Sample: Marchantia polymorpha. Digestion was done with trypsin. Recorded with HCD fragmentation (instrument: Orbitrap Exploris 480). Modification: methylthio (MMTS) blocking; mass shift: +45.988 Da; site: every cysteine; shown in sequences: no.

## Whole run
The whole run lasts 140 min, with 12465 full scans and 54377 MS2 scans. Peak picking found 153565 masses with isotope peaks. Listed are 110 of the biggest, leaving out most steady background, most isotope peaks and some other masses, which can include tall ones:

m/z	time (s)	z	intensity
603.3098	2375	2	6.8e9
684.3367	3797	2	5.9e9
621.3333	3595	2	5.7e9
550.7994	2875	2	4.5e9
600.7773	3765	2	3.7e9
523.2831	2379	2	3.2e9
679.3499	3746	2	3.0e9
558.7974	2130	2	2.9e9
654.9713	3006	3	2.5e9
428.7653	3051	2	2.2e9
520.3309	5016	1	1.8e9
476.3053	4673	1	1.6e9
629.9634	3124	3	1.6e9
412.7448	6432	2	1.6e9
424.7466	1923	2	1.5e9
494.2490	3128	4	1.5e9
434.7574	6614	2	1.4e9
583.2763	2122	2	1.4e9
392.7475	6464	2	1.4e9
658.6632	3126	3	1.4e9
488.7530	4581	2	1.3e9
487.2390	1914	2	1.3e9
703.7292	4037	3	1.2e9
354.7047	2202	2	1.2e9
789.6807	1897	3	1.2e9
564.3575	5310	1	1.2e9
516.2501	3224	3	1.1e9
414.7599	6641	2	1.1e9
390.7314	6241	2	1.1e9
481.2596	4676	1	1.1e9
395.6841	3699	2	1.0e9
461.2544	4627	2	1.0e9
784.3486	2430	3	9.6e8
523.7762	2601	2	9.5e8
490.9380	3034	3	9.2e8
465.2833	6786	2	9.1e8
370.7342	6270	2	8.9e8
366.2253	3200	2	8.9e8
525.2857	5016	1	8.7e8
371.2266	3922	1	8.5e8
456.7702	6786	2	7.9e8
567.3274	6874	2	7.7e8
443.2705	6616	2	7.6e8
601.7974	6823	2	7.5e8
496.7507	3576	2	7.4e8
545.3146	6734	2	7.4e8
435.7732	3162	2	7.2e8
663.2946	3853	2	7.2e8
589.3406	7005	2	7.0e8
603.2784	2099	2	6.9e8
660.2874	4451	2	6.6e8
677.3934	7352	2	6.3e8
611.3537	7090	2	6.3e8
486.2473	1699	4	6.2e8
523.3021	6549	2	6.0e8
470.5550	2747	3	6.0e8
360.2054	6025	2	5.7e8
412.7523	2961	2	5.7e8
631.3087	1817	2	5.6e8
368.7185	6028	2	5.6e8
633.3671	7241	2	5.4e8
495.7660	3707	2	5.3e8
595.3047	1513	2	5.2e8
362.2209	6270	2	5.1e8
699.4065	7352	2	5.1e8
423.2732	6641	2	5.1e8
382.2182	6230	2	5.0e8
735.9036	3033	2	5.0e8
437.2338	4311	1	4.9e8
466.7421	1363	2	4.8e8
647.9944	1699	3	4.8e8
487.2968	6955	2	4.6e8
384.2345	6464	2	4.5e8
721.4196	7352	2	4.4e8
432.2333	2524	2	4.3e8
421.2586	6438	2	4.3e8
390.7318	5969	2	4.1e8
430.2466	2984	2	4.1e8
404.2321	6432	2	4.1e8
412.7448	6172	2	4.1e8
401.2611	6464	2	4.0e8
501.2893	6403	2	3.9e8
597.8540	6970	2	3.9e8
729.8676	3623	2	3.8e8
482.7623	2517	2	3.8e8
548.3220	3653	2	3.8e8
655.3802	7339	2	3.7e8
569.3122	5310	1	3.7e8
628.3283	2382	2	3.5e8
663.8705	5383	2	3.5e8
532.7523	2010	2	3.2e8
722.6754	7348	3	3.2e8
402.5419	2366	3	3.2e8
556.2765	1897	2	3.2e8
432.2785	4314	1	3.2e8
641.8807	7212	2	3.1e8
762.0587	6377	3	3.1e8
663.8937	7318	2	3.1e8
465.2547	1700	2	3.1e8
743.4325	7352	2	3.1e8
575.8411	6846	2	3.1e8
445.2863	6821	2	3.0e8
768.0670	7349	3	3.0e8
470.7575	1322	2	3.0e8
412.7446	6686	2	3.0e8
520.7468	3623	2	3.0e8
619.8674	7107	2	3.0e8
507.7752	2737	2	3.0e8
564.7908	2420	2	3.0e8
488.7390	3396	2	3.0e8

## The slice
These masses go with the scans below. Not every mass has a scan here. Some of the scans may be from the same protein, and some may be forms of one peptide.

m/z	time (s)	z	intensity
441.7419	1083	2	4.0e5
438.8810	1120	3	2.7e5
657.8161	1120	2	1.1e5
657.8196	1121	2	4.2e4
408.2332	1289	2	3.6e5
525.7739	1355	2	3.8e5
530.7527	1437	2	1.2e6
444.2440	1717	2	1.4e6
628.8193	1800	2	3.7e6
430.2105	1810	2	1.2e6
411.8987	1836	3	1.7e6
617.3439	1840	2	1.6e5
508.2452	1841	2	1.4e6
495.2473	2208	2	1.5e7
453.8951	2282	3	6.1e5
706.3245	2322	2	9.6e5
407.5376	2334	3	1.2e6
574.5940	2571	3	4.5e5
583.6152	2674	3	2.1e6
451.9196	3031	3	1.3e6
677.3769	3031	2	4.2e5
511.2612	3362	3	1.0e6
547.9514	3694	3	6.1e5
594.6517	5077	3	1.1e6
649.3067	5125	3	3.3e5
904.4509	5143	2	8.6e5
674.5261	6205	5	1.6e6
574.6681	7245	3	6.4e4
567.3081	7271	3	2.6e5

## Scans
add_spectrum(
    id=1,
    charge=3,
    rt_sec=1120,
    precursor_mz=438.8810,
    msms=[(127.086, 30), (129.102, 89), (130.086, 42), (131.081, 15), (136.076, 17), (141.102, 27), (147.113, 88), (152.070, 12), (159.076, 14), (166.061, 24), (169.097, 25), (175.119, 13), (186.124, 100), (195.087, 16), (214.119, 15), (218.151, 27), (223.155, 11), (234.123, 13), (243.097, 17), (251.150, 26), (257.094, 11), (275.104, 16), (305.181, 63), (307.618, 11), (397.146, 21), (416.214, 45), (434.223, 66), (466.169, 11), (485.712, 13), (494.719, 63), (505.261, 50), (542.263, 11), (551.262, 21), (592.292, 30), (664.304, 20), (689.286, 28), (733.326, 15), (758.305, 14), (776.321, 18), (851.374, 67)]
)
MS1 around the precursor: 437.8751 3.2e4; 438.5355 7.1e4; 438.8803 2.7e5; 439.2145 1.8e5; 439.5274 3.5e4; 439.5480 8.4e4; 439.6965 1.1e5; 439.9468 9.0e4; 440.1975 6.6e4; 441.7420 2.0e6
Sequence: NVIHGSDSAESAK - confident, 99%
Fragment matches: y1-H2O+ (129.102), y1-NH3+ (130.086), SA-CO internal (131.081), y1+ (147.113), SA internal (159.076), a2+ (186.124), HG internal (195.087), b2+ (214.119), y2+ (218.151), IH-CO internal (223.155), IH internal (251.150), y3+ (305.181), HGSD internal (397.146), y4-H2O+ (416.214), y4+ (434.223), y10-H2O++ (485.712), y10++ (494.719), y5+ (505.261), y11++ (551.262), y6+ (592.292), y9+ (851.374)

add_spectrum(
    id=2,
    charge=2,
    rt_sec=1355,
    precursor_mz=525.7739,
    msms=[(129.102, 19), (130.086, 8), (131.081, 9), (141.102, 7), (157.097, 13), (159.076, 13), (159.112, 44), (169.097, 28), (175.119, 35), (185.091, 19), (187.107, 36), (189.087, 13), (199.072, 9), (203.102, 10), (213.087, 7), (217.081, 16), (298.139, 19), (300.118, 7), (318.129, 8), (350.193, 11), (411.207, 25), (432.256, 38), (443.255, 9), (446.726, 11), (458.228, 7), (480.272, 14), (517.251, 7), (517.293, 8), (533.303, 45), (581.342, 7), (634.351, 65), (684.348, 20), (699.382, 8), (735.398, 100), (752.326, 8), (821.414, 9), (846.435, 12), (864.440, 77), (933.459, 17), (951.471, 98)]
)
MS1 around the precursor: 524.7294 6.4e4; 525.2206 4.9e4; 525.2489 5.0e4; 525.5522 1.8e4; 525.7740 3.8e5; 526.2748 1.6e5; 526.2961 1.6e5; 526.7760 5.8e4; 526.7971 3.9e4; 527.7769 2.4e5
Sequence: VSETTTGTVR - confident, 99%
Fragment matches: TG-CO internal (131.081), TG internal (159.076), a2+ (159.112), b2-H2O+ (169.097), y1+ (175.119), TT-H2O internal (185.091), b2+ (187.107), SE-CO internal (189.087), SE-H2O internal (199.072), TT internal (203.102), SE internal (217.081), b3-H2O+ (298.139), SET-H2O internal (300.118), SET internal (318.129), y4+ (432.256), y5+ (533.303), y6+ (634.351), y7+ (735.398), y8-H2O+ (846.435), y8+ (864.440), y9-H2O+ (933.459), y9+ (951.471)

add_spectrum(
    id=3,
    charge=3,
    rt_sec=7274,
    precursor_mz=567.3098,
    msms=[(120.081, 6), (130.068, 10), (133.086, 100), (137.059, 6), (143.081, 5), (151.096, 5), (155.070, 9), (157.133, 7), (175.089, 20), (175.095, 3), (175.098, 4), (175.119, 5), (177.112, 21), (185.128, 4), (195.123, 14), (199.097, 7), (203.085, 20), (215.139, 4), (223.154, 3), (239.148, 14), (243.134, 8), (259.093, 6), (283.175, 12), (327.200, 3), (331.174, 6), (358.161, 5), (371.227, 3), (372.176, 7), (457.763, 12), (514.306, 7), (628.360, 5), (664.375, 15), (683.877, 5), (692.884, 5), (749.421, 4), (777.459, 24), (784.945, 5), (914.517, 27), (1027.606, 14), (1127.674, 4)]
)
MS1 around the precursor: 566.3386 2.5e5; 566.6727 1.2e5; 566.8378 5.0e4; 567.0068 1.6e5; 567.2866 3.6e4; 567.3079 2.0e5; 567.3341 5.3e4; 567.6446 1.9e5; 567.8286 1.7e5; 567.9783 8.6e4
Sequence: MALEEVLHLQTIFR - confident, 99%
Fragment matches: imm. F (120.081), a2+ (175.089), y1+ (175.119), b2+ (203.085), EEV internal (358.161), LEE internal (372.176), y7++ (457.763), y8++ (514.306), y10++ (628.360), y5+ (664.375), y11-H2O++ (683.877), y11++ (692.884), y12++ (749.421), y6+ (777.459), y13++ (784.945), y7+ (914.517), y8+ (1027.606)

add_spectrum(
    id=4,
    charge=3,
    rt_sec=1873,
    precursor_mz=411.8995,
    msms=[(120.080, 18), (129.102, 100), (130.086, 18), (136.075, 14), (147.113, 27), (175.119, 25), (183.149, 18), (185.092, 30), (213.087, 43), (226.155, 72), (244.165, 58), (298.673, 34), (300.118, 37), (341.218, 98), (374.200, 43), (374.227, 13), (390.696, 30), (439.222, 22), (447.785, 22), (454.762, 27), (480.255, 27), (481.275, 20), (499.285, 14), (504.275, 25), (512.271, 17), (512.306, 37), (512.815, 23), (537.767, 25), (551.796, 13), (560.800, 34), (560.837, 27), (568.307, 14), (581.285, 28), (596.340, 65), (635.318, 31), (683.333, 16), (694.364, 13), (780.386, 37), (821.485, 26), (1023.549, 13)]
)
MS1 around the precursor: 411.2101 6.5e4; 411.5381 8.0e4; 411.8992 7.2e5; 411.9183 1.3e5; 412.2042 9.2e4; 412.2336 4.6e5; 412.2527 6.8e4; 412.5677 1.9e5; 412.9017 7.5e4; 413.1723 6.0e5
Sequence: LPDSPKPSAPPK - confident, 99%
Fragment matches: y1-H2O+ (129.102), y1-NH3+ (130.086), y1+ (147.113), a2+ (183.149), y2-H2O+ (226.155), y2+ (244.165), y6++ (298.673), PDS internal (300.118), y3+ (341.218), y9++ (454.762), y5-H2O+ (481.275), y5+ (499.285), y10++ (512.271), y11-H2O++ (551.796), y11++ (560.800), y6+ (596.340), y8+ (821.485), y10+ (1023.549)

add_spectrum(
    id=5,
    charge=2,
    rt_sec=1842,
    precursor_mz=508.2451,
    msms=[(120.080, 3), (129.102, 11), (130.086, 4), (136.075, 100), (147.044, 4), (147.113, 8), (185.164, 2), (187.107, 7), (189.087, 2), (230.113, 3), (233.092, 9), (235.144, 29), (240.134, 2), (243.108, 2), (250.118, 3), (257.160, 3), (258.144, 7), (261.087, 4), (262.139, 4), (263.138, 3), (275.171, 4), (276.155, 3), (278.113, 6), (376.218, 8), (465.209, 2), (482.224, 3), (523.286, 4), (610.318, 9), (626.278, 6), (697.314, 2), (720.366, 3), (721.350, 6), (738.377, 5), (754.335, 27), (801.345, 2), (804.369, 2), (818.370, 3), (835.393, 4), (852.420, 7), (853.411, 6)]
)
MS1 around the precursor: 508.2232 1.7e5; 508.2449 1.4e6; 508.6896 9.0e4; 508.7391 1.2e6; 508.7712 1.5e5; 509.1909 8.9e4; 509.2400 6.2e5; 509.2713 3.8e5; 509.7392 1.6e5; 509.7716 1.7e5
Sequence: YNQSFTQK - confident, 99%
Fragment matches: imm. F (120.080), y1-H2O+ (129.102), y1-NH3+ (130.086), imm. Y (136.075), y1+ (147.113), TQ internal (230.113), NQ internal (243.108), a2+ (250.118), y2-H2O+ (257.160), y2-NH3+ (258.144), b2-NH3+ (261.087), y2+ (275.171), b2+ (278.113), y3+ (376.218), y4+ (523.286), y5+ (610.318), y6-H2O+ (720.366), y6-NH3+ (721.350), y6+ (738.377), y7-NH3+ (835.393), y7+ (852.420)

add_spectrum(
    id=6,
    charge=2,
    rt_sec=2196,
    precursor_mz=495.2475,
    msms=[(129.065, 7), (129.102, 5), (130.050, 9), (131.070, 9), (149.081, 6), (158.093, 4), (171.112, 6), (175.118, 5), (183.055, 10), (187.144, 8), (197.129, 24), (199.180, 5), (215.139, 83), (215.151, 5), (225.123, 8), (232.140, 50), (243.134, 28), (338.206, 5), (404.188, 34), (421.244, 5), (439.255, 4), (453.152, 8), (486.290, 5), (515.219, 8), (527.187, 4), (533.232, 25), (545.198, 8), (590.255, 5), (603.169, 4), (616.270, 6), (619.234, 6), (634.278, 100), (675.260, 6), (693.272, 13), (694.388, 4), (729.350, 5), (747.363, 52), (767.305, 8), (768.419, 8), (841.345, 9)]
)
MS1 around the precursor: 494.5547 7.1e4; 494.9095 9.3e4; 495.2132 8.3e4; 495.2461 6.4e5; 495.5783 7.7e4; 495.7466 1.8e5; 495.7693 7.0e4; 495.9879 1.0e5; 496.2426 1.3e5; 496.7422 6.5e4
Sequence: EIITEGDGR - confident, 99%
Fragment matches: y1-NH3+ (158.093), y1+ (175.118), a2+ (215.139), b2-H2O+ (225.123), y2+ (232.140), b2+ (243.134), b3-H2O+ (338.206), y4+ (404.188), b4-H2O+ (439.255), y5-H2O+ (515.219), y5+ (533.232), y6-H2O+ (616.270), y6+ (634.278), y7-H2O+ (729.350), y7+ (747.363)

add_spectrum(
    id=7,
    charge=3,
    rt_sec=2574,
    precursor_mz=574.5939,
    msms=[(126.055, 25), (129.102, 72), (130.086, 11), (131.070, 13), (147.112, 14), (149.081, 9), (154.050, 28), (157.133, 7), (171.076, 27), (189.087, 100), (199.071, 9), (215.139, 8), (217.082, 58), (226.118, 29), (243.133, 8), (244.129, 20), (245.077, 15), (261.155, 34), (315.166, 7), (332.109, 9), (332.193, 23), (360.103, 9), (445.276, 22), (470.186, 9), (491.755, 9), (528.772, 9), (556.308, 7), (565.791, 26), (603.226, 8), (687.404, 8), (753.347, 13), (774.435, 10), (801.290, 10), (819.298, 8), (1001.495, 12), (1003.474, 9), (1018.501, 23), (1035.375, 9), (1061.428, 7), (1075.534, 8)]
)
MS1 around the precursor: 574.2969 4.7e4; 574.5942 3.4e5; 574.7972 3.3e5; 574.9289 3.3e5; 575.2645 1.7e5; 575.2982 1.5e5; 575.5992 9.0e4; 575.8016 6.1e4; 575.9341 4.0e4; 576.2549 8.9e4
Sequence: SEDEDKDESLELANK - confident, 99%
Fragment matches: y1-H2O+ (129.102), y1-NH3+ (130.086), y1+ (147.112), a2+ (189.087), b2-H2O+ (199.071), LE-CO internal (215.139), b2+ (217.082), LE internal (243.133), y2-NH3+ (244.129), ED internal (245.077), y2+ (261.155), y3-NH3+ (315.166), b3+ (332.109), y3+ (332.193), DED internal (360.103), y4+ (445.276), y5-H2O+ (556.308), y6+ (687.404), y13++ (753.347), y7+ (774.435), b7-H2O+ (801.290), b7+ (819.298), y9+ (1018.501), b9+ (1035.375)

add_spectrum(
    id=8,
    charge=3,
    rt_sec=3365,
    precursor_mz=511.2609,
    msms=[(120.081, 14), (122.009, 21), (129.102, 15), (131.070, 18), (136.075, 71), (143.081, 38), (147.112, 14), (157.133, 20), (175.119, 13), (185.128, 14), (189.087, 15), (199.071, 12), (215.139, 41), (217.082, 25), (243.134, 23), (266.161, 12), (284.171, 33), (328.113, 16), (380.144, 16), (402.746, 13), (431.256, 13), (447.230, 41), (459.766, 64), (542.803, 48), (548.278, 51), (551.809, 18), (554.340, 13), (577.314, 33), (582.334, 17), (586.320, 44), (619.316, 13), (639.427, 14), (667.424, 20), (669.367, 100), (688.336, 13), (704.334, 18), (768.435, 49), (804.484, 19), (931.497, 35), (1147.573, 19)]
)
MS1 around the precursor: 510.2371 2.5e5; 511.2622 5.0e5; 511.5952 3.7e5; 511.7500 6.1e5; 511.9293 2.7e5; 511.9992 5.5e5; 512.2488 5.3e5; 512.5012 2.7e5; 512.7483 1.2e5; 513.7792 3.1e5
Sequence: AALESEYVSANLHK - confident, 99%
Fragment matches: y1-H2O+ (129.102), imm. Y (136.075), b2+ (143.081), y1+ (147.112), y2-H2O+ (266.161), y2+ (284.171), SEY internal (380.144), y5+ (582.334), y6+ (669.367), y7+ (768.435), y8+ (931.497), y10+ (1147.573)
Looks chimeric with: RVLGQLHGGPSSCSATGTNR, 4+, precursor 511.75. Ions: y1+ (175.119), y4+ (447.230), y5+ (548.278), b5+ (554.340), y6+ (619.316), b6+ (667.424), b7+ (804.484)

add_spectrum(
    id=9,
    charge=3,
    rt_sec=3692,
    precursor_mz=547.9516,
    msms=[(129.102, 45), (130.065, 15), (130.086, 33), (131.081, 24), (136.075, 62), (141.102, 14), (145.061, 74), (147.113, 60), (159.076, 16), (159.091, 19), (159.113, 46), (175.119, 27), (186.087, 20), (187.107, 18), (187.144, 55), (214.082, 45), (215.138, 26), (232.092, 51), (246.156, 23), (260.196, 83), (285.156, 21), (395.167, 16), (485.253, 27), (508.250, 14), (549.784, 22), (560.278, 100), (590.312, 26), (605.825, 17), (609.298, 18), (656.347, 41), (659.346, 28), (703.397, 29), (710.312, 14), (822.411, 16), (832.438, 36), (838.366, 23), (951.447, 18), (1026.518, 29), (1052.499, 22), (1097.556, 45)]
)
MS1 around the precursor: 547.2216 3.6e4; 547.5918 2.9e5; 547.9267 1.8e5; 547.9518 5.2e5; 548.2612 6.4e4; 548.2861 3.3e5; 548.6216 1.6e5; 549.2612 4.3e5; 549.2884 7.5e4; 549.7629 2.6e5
Sequence: SGSVTIAGHELTGGDIK - confident, 99%
Fragment matches: y1-H2O+ (129.102), y1-NH3+ (130.086), TG-CO internal (131.081), b2+ (145.061), y1+ (147.113), TG internal (159.076), SV-CO internal (159.113), SV internal (187.107), TI-CO internal (187.144), b3-H2O+ (214.082), TI internal (215.138), b3+ (232.092), y2+ (260.196), AGHE internal (395.167), y9++ (485.253), y6+ (590.312), y12++ (605.825), y13++ (656.347), y7+ (703.397), y8+ (832.438), y10+ (1026.518), y11+ (1097.556)

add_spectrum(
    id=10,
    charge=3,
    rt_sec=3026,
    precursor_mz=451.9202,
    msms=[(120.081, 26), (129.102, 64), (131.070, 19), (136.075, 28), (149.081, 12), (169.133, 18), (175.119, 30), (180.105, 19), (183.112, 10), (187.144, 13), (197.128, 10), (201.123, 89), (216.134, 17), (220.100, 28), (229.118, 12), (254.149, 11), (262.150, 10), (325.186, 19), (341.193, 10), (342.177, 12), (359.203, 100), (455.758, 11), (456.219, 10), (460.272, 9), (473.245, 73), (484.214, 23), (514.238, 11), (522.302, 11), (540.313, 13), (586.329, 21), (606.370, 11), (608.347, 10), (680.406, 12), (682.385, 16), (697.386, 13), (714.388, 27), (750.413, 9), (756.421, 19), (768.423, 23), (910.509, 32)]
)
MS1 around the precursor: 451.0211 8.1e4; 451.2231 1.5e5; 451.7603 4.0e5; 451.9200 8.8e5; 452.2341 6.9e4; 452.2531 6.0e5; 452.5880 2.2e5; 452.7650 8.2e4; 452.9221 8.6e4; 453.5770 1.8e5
Sequence: DLSKPVGALNPSR - confident, 99%
Fragment matches: PV-CO internal (169.133), y1+ (175.119), y3++ (180.105), PV internal (197.128), a2+ (201.123), SK internal (216.134), b2+ (229.118), PVG internal (254.149), y2+ (262.150), LNP internal (325.186), y3-H2O+ (341.193), y3-NH3+ (342.177), y3+ (359.203), y9++ (455.758), y4-NH3+ (456.219), y4+ (473.245), y5+ (586.329), b7+ (697.386), y7+ (714.388), b8-H2O+ (750.413), b8+ (768.423), y9+ (910.509)

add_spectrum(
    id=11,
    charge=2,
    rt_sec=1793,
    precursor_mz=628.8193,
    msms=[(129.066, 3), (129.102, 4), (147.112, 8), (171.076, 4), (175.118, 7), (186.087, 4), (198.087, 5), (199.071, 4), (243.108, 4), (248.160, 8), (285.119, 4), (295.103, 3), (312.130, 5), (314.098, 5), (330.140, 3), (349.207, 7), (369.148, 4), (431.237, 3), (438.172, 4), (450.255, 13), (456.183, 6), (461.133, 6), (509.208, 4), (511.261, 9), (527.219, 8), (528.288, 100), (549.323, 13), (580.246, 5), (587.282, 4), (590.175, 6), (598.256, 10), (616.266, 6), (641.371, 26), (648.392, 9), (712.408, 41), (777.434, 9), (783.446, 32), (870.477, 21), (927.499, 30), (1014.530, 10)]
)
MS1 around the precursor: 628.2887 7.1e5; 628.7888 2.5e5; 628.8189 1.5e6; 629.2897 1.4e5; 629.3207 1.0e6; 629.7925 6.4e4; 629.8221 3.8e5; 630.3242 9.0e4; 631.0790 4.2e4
Sequence: AGGGSGSAAIPANAR - confident, 99%
Fragment matches: b2+ (129.066), y1+ (175.118), b3+ (186.087), b4+ (243.108), b5-H2O+ (312.130), b5+ (330.140), b6-H2O+ (369.148), y4+ (431.237), b7-H2O+ (456.183), y5-NH3+ (511.261), b8-H2O+ (527.219), y5+ (528.288), b9-H2O+ (598.256), b9+ (616.266), y6+ (641.371), y7+ (712.408), y8+ (783.446), y9+ (870.477), y10+ (927.499), y11+ (1014.530)
Looks chimeric with: ESDM(ox)EVVTTTK, 2+, precursor 628.29. Ions: y1+ (147.112), y2+ (248.160), y3+ (349.207), y4+ (450.255), y5+ (549.323), y6+ (648.392), y7+ (777.434)

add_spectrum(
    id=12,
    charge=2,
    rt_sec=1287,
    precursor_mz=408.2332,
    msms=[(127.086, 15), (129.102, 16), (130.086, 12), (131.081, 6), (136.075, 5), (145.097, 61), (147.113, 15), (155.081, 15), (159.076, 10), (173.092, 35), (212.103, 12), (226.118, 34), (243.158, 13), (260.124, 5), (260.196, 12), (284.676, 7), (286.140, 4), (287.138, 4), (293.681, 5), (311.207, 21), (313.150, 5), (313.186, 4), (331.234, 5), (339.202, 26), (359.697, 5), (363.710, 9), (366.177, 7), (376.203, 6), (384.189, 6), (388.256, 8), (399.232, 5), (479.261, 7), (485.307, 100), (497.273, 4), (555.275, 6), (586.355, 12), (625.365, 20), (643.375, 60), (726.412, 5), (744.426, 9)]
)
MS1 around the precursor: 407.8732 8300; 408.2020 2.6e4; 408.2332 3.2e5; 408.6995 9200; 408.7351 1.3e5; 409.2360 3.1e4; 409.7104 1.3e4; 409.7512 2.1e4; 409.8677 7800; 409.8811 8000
Sequence: ATGTPGAIK - confident, 99%
Fragment matches: y1-H2O+ (129.102), y1-NH3+ (130.086), TG-CO internal (131.081), a2+ (145.097), y1+ (147.113), b2-H2O+ (155.081), TG internal (159.076), b2+ (173.092), b3-H2O+ (212.103), PGA internal (226.118), y5++ (243.158), TGT internal (260.124), y2+ (260.196), y6-H2O++ (284.676), y6++ (293.681), b4-H2O+ (313.150), y7-H2O++ (313.186), y3+ (331.234), PGAI internal (339.202), y8-H2O++ (363.710), y4+ (388.256), precursor-H2O++ (399.232), y5+ (485.307), y6+ (586.355), y7-H2O+ (625.365), y7+ (643.375), y8-H2O+ (726.412), y8+ (744.426)

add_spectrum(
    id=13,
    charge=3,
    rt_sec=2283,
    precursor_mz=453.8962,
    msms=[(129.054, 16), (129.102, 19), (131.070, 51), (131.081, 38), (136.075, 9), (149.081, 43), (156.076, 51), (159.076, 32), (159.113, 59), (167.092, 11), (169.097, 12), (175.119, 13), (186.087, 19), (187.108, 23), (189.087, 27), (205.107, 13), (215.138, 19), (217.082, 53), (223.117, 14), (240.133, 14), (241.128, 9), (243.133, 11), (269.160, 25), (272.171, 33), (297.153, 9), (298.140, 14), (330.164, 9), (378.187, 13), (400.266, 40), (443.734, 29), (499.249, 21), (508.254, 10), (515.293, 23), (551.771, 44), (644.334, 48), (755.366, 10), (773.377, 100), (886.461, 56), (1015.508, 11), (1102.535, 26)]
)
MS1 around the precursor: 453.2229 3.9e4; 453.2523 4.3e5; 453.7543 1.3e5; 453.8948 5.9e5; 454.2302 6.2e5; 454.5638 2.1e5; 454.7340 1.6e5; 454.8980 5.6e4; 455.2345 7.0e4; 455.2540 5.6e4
Sequence: ASVSEIEEDKPR - confident, 99%
Fragment matches: a2+ (131.081), b2+ (159.076), SV-CO internal (159.113), SV-H2O internal (169.097), y1+ (175.119), SV internal (187.108), SE-CO internal (189.087), EI-CO internal (215.138), SE internal (217.082), b3-H2O+ (240.133), EI internal (243.133), y2+ (272.171), SEI internal (330.164), y6-H2O++ (378.187), y3+ (400.266), y7++ (443.734), y8-H2O++ (499.249), y8++ (508.254), y4+ (515.293), y9++ (551.771), y5+ (644.334), y6-H2O+ (755.366), y6+ (773.377), y7+ (886.461), y8+ (1015.508), y9+ (1102.535)

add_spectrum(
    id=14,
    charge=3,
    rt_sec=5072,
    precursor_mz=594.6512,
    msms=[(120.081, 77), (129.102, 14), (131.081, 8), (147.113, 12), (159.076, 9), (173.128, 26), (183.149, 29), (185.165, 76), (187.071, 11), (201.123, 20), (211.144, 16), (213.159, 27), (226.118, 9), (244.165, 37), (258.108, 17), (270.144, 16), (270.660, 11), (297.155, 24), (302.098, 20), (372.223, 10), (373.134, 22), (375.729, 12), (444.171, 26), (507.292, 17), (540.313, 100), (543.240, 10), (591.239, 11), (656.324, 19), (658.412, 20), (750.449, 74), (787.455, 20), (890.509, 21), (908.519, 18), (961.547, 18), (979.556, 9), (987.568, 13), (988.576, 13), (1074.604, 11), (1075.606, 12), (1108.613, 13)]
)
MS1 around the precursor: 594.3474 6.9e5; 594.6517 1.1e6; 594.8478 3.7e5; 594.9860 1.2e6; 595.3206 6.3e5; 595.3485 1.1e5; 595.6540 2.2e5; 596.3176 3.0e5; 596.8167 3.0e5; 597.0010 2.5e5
Sequence: IVDADAAFAGTPLPAGAPK - confident, 99%
Fragment matches: imm. F (120.081), y1-H2O+ (129.102), GT-CO internal (131.081), y1+ (147.113), GT internal (159.076), PL-CO internal (183.149), a2+ (185.165), DA internal (187.071), PL internal (211.144), b2+ (213.159), PAG internal (226.118), y2+ (244.165), ADA internal (258.108), y6++ (270.660), PAGA internal (297.155), DAD internal (302.098), y4+ (372.223), DADA internal (373.134), y8++ (375.729), PLPAGA internal (507.292), y6+ (540.313), b7+ (656.324), y8+ (750.449), y10-H2O+ (890.509), y10+ (908.519), y11-H2O+ (961.547), y11+ (979.556), y12-H2O+ (1108.613)
Looks chimeric with: LSSLEGIEVLK, 2+, precursor 594.35. Ions: b2+ (201.123), y6+ (658.412), y7+ (787.455), y9+ (987.568), y10+ (1074.604)

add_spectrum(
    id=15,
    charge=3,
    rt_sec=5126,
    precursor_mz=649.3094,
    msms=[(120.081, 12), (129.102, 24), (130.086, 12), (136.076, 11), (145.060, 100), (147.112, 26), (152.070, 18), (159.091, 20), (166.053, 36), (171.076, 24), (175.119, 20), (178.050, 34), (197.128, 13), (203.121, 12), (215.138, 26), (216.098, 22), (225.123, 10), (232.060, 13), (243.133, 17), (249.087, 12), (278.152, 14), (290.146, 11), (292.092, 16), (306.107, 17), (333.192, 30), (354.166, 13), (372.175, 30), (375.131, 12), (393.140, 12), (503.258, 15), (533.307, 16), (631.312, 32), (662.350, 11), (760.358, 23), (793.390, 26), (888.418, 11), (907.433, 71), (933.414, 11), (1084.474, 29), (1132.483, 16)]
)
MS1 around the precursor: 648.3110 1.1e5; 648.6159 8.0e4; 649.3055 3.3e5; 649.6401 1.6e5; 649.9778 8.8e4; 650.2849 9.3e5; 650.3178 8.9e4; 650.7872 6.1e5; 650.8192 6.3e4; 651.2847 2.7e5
Sequence: EIEIVMVDEQEQNVDR - confident, 99%
Fragment matches: y1+ (175.119), a2+ (215.138), b2-H2O+ (225.123), b2+ (243.133), y2+ (290.146), b3-H2O+ (354.166), b3+ (372.175), y4+ (503.258), y5+ (631.312), y6+ (760.358), y7+ (888.418), y9+ (1132.483)

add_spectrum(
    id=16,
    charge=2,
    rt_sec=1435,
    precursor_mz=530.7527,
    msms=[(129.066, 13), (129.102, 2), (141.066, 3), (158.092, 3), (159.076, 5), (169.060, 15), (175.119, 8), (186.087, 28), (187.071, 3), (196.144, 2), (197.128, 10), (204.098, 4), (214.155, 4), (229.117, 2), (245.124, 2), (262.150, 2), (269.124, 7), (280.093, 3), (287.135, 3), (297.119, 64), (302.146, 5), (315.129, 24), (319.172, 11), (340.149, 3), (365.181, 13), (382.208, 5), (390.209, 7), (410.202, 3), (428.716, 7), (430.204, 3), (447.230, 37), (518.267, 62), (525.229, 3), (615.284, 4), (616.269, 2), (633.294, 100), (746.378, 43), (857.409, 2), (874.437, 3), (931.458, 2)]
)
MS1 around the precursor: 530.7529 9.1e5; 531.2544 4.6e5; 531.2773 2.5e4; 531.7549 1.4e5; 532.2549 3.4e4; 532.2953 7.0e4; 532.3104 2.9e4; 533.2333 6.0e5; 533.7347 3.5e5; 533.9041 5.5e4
Sequence: EGQIDAGAGSR - confident, 99%
Fragment matches: AG internal (129.066), y1-NH3+ (158.092), a2+ (159.076), b2-H2O+ (169.060), y1+ (175.119), GQ internal (186.087), b2+ (187.071), ID internal (229.117), y2-NH3+ (245.124), y2+ (262.150), a3+ (287.135), b3-H2O+ (297.119), y3-NH3+ (302.146), b3+ (315.129), y3+ (319.172), y8-NH3++ (365.181), y4+ (390.209), b4-H2O+ (410.202), y9-H2O++ (428.716), y5-NH3+ (430.204), y5+ (447.230), y6+ (518.267), b5-H2O+ (525.229), y7-H2O+ (615.284), y7-NH3+ (616.269), y7+ (633.294), y8+ (746.378), y9-NH3+ (857.409), y9+ (874.437), y10+ (931.458)

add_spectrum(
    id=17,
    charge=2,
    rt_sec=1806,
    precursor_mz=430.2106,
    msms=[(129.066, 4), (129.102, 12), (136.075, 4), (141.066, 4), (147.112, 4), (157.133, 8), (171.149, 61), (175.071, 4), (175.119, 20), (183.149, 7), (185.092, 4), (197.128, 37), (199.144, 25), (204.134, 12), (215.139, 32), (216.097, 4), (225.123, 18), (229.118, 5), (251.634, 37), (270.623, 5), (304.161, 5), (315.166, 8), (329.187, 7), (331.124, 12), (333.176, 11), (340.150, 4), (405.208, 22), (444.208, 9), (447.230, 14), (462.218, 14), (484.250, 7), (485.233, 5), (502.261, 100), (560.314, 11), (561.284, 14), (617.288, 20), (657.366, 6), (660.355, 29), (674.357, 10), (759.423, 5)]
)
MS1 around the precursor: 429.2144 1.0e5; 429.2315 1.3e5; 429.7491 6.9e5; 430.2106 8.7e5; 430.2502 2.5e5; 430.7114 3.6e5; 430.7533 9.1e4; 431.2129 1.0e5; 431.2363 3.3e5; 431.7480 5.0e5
Sequence: ELDPTER - confident, 99%
Fragment matches: y1+ (175.119), a2+ (215.139), b2-H2O+ (225.123), LD internal (229.118), y4++ (251.634), y2+ (304.161), b3-H2O+ (340.150), y3+ (405.208), y4-H2O+ (484.250), y4-NH3+ (485.233), y4+ (502.261), y5+ (617.288)
Looks chimeric with: VVVVEEGK, 2+, precursor 429.75. Ions: y1+ (147.112), b2+ (199.144), y2+ (204.134), y3+ (333.176), y4+ (462.218), y5+ (561.284), y6+ (660.355), y7+ (759.423)

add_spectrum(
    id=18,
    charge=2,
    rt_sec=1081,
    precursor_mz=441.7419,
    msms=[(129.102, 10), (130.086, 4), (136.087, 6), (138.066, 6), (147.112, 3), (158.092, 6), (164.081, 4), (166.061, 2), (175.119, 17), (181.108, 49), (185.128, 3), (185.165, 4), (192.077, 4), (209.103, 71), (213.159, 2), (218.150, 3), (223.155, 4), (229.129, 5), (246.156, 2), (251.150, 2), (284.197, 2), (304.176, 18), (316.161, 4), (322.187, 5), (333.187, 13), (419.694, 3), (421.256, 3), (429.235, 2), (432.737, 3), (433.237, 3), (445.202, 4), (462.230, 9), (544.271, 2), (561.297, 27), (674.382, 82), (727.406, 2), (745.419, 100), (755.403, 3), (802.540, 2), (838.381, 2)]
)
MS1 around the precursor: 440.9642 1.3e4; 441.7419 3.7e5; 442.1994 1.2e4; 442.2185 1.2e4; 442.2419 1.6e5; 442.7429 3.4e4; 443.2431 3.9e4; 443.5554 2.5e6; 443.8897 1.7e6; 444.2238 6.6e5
Sequence: HALVESAR - confident, 99%
Fragment matches: y1-NH3+ (158.092), y1+ (175.119), a2+ (181.108), AL internal (185.128), LV-CO internal (185.165), b2+ (209.103), LV internal (213.159), y2-NH3+ (229.129), y2+ (246.156), ALV internal (284.197), b3-H2O+ (304.176), y3-NH3+ (316.161), b3+ (322.187), y3+ (333.187), b4+ (421.256), LVES internal (429.235), precursor-H2O++ (432.737), precursor-H2O++ M+1 (433.237), y4-NH3+ (445.202), y4+ (462.230), y5-NH3+ (544.271), y5+ (561.297), y6+ (674.382), y7-H2O+ (727.406), y7+ (745.419)

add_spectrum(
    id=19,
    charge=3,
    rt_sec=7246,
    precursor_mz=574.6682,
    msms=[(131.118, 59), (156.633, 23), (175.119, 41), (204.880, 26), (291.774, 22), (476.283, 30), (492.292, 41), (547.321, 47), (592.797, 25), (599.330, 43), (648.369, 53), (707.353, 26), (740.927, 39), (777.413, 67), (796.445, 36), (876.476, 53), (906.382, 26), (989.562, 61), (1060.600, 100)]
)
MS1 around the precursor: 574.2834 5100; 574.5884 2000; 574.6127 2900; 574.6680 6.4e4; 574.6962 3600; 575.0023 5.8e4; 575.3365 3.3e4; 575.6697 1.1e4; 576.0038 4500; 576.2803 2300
Sequence: LQGILHALVETASTLR - confident, 99%
Fragment matches: y1+ (175.119), y4+ (476.283), y5+ (547.321), y11++ (599.330), y6+ (648.369), y14++ (740.927), y7+ (777.413), y15-NH3++ (796.445), y8+ (876.476), y9+ (989.562), y10+ (1060.600)

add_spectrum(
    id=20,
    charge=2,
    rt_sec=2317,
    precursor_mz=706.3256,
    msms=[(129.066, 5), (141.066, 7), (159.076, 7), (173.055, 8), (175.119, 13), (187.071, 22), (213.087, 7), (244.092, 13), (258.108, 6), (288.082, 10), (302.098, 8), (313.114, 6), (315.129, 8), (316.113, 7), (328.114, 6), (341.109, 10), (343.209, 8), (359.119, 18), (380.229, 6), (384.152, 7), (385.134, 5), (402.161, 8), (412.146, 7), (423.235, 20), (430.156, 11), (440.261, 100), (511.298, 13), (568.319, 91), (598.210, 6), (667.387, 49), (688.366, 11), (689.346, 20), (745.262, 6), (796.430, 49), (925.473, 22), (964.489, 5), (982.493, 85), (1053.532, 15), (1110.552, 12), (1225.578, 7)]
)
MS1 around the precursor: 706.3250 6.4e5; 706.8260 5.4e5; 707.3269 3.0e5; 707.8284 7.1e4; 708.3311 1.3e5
Sequence: ADDGAGEEVGAPPAR - confident, 99%
Fragment matches: GA internal (129.066), a2+ (159.076), DG internal (173.055), y1+ (175.119), b2+ (187.071), DGA internal (244.092), AGE internal (258.108), DDG internal (288.082), b3+ (302.098), GAGE internal (315.129), GEE internal (316.113), b4-H2O+ (341.109), y3+ (343.209), b4+ (359.119), a5+ (402.161), b5-H2O+ (412.146), y4-NH3+ (423.235), b5+ (430.156), y4+ (440.261), y5+ (511.298), y6+ (568.319), b7-H2O+ (598.210), y7+ (667.387), b8+ (745.262), y8+ (796.430), y9+ (925.473), y10-H2O+ (964.489), y10+ (982.493), y11+ (1053.532), y12+ (1110.552), y13+ (1225.578)

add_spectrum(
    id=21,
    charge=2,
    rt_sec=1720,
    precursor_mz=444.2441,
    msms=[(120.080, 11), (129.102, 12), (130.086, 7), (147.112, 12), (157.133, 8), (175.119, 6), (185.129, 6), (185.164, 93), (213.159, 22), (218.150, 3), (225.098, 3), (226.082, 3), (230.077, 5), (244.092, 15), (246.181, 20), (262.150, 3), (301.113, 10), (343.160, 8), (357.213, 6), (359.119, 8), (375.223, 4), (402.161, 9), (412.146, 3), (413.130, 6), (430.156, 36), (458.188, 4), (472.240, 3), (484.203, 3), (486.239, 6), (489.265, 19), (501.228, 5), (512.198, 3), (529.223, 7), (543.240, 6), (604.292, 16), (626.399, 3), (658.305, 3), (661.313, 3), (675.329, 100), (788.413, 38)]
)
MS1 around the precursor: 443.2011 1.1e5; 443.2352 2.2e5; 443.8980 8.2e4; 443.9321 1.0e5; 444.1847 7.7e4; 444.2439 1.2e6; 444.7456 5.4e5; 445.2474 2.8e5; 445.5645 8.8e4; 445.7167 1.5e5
Sequence: VLADNEVK - confident, 99%
Fragment matches: y1-H2O+ (129.102), y1-NH3+ (130.086), y1+ (147.112), LA-CO internal (157.133), LA internal (185.129), a2+ (185.164), b2+ (213.159), NE-H2O internal (226.082), DN internal (230.077), NE internal (244.092), y2+ (246.181), ADN internal (301.113), NEV internal (343.160), y3-H2O+ (357.213), DNE internal (359.119), y3+ (375.223), ADNE internal (430.156), DNEV internal (458.188), y4-NH3+ (472.240), y4+ (489.265), y5+ (604.292), y6-NH3+ (658.305), y6+ (675.329), y7+ (788.413)

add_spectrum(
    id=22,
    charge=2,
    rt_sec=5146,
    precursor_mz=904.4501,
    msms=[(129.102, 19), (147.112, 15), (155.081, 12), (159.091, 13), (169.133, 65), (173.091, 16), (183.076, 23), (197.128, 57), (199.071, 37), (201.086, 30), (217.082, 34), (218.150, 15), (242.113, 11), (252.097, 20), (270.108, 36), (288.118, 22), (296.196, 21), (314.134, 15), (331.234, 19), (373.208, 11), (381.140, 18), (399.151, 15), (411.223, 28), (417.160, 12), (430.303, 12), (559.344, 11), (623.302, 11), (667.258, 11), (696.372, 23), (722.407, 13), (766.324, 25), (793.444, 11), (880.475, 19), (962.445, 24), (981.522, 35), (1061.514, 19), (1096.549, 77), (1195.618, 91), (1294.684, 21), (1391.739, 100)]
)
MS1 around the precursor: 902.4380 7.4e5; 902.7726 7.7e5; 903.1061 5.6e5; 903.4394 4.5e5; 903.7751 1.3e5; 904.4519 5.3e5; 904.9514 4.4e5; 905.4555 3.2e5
Sequence: EASEPVVDTSAYEVLAK - confident, 99%
Fragment matches: y1-H2O+ (129.102), y1+ (147.112), PV-CO internal (169.133), a2+ (173.091), b2-H2O+ (183.076), PV internal (197.128), SE-H2O internal (199.071), b2+ (201.086), SE internal (217.082), y2+ (218.150), b3-H2O+ (270.108), b3+ (288.118), PVV internal (296.196), SEP internal (314.134), y3+ (331.234), b4-H2O+ (399.151), PVVD internal (411.223), b4+ (417.160), y4+ (430.303), y5+ (559.344), y13++ (696.372), y6+ (722.407), y7+ (793.444), y8+ (880.475), y9+ (981.522), y10+ (1096.549), y11+ (1195.618), y12+ (1294.684), y13+ (1391.739)

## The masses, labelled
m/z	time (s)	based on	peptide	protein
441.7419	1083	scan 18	HALVESAR	DUF4704 domain-containing protein (A0AAF6BSM7)
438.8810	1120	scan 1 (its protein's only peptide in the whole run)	NVIHGSDSAESAK	nucleoside-diphosphate kinase (A0A176VS26) (rests on one peptide)
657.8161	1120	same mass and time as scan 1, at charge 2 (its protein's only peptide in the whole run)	NVIHGSDSAESAK	nucleoside-diphosphate kinase (A0A176VS26) (rests on one peptide)
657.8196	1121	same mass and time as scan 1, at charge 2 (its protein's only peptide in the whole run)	NVIHGSDSAESAK	nucleoside-diphosphate kinase (A0A176VS26) (rests on one peptide)
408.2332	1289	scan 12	ATGTPGAIK	GBF-interacting protein 1 N-terminal domain-containing protein (A0A176WEL4)
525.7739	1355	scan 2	VSETTTGTVR	argininosuccinate synthase (A0A176VXQ1)
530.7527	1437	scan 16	EGQIDAGAGSR	DUF4704 domain-containing protein (A0AAF6BSM7)
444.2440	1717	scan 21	VLADNEVK	argininosuccinate synthase (A0A176VXQ1)
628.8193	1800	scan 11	AGGGSGSAAIPANAR	GBF-interacting protein 1 N-terminal domain-containing protein (A0A176WEL4)
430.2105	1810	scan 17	ELDPTER	DUF4704 domain-containing protein (A0AAF6BSM7)
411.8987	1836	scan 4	LPDSPKPSAPPK	DUF4704 domain-containing protein (A0AAF6BSM7)
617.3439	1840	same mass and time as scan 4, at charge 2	LPDSPKPSAPPK	DUF4704 domain-containing protein (A0AAF6BSM7)
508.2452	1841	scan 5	YNQSFTQK	DUF4704 domain-containing protein (A0AAF6BSM7)
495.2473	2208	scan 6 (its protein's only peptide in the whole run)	EIITEGDGR	Acetolactate synthase (A0AAF6BV84) (rests on one peptide)
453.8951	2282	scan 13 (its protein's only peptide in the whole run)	ASVSEIEEDKPR	EF-hand domain-containing protein (A0A176VU86) (rests on one peptide)
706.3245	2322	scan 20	ADDGAGEEVGAPPAR	DUF4704 domain-containing protein (A0AAF6BSM7)
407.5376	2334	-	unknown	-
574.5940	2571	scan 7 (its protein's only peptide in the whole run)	SEDEDKDESLELANK	Ubiquinol oxidase (A0A176VLI5) (rests on one peptide)
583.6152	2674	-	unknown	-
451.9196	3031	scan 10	DLSKPVGALNPSR	DUF4704 domain-containing protein (A0AAF6BSM7)
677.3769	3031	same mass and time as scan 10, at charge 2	DLSKPVGALNPSR	DUF4704 domain-containing protein (A0AAF6BSM7)
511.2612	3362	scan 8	AALESEYVSANLHK	DUF4704 domain-containing protein (A0AAF6BSM7)
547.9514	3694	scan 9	SGSVTIAGHELTGGDIK	isoleucine--tRNA ligase (A0A176VR60)
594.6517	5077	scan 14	IVDADAAFAGTPLPAGAPK	DUF4704 domain-containing protein (A0AAF6BSM7)
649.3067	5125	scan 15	EIEIVMVDEQEQNVDR	DUF4704 domain-containing protein (A0AAF6BSM7)
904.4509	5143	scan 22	EASEPVVDTSAYEVLAK	isoleucine--tRNA ligase (A0A176VR60)
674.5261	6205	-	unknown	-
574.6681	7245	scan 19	LQGILHALVETASTLR	DUF4704 domain-containing protein (A0AAF6BSM7)
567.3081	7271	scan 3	MALEEVLHLQTIFR	DUF4704 domain-containing protein (A0AAF6BSM7)

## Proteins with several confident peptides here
- Scans 2 and 21: 2 peptides of argininosuccinate synthase (AXG93_2982s1080, A0A176VXQ1). These scans cover residues 83-90 and 470-479 of its 541 residues.
- Scans 3, 4, 5, 8, 10, 14, 15, 16, 17, 18, 19 and 20: 12 peptides of DUF4704 domain-containing protein (Mp_6g16270, A0AAF6BSM7). These scans cover residues 36-46, 70-84, 135-142, 255-270, 316-323, 2037-2043, 2054-2065, 2148-2163, 2261-2279, 2564-2576, 2705-2718 and 2786-2799 of its 3271 residues.
- Scans 9 and 22: 2 peptides of isoleucine--tRNA ligase (AXG93_1660s1380, A0A176VR60). These scans cover residues 389-405 and 1010-1026 of its 1230 residues.
- Scans 11 and 12: 2 peptides of GBF-interacting protein 1 N-terminal domain-containing protein (AXG93_3415s1270, A0A176WEL4). These scans cover residues 6-20 and 278-286 of its 975 residues.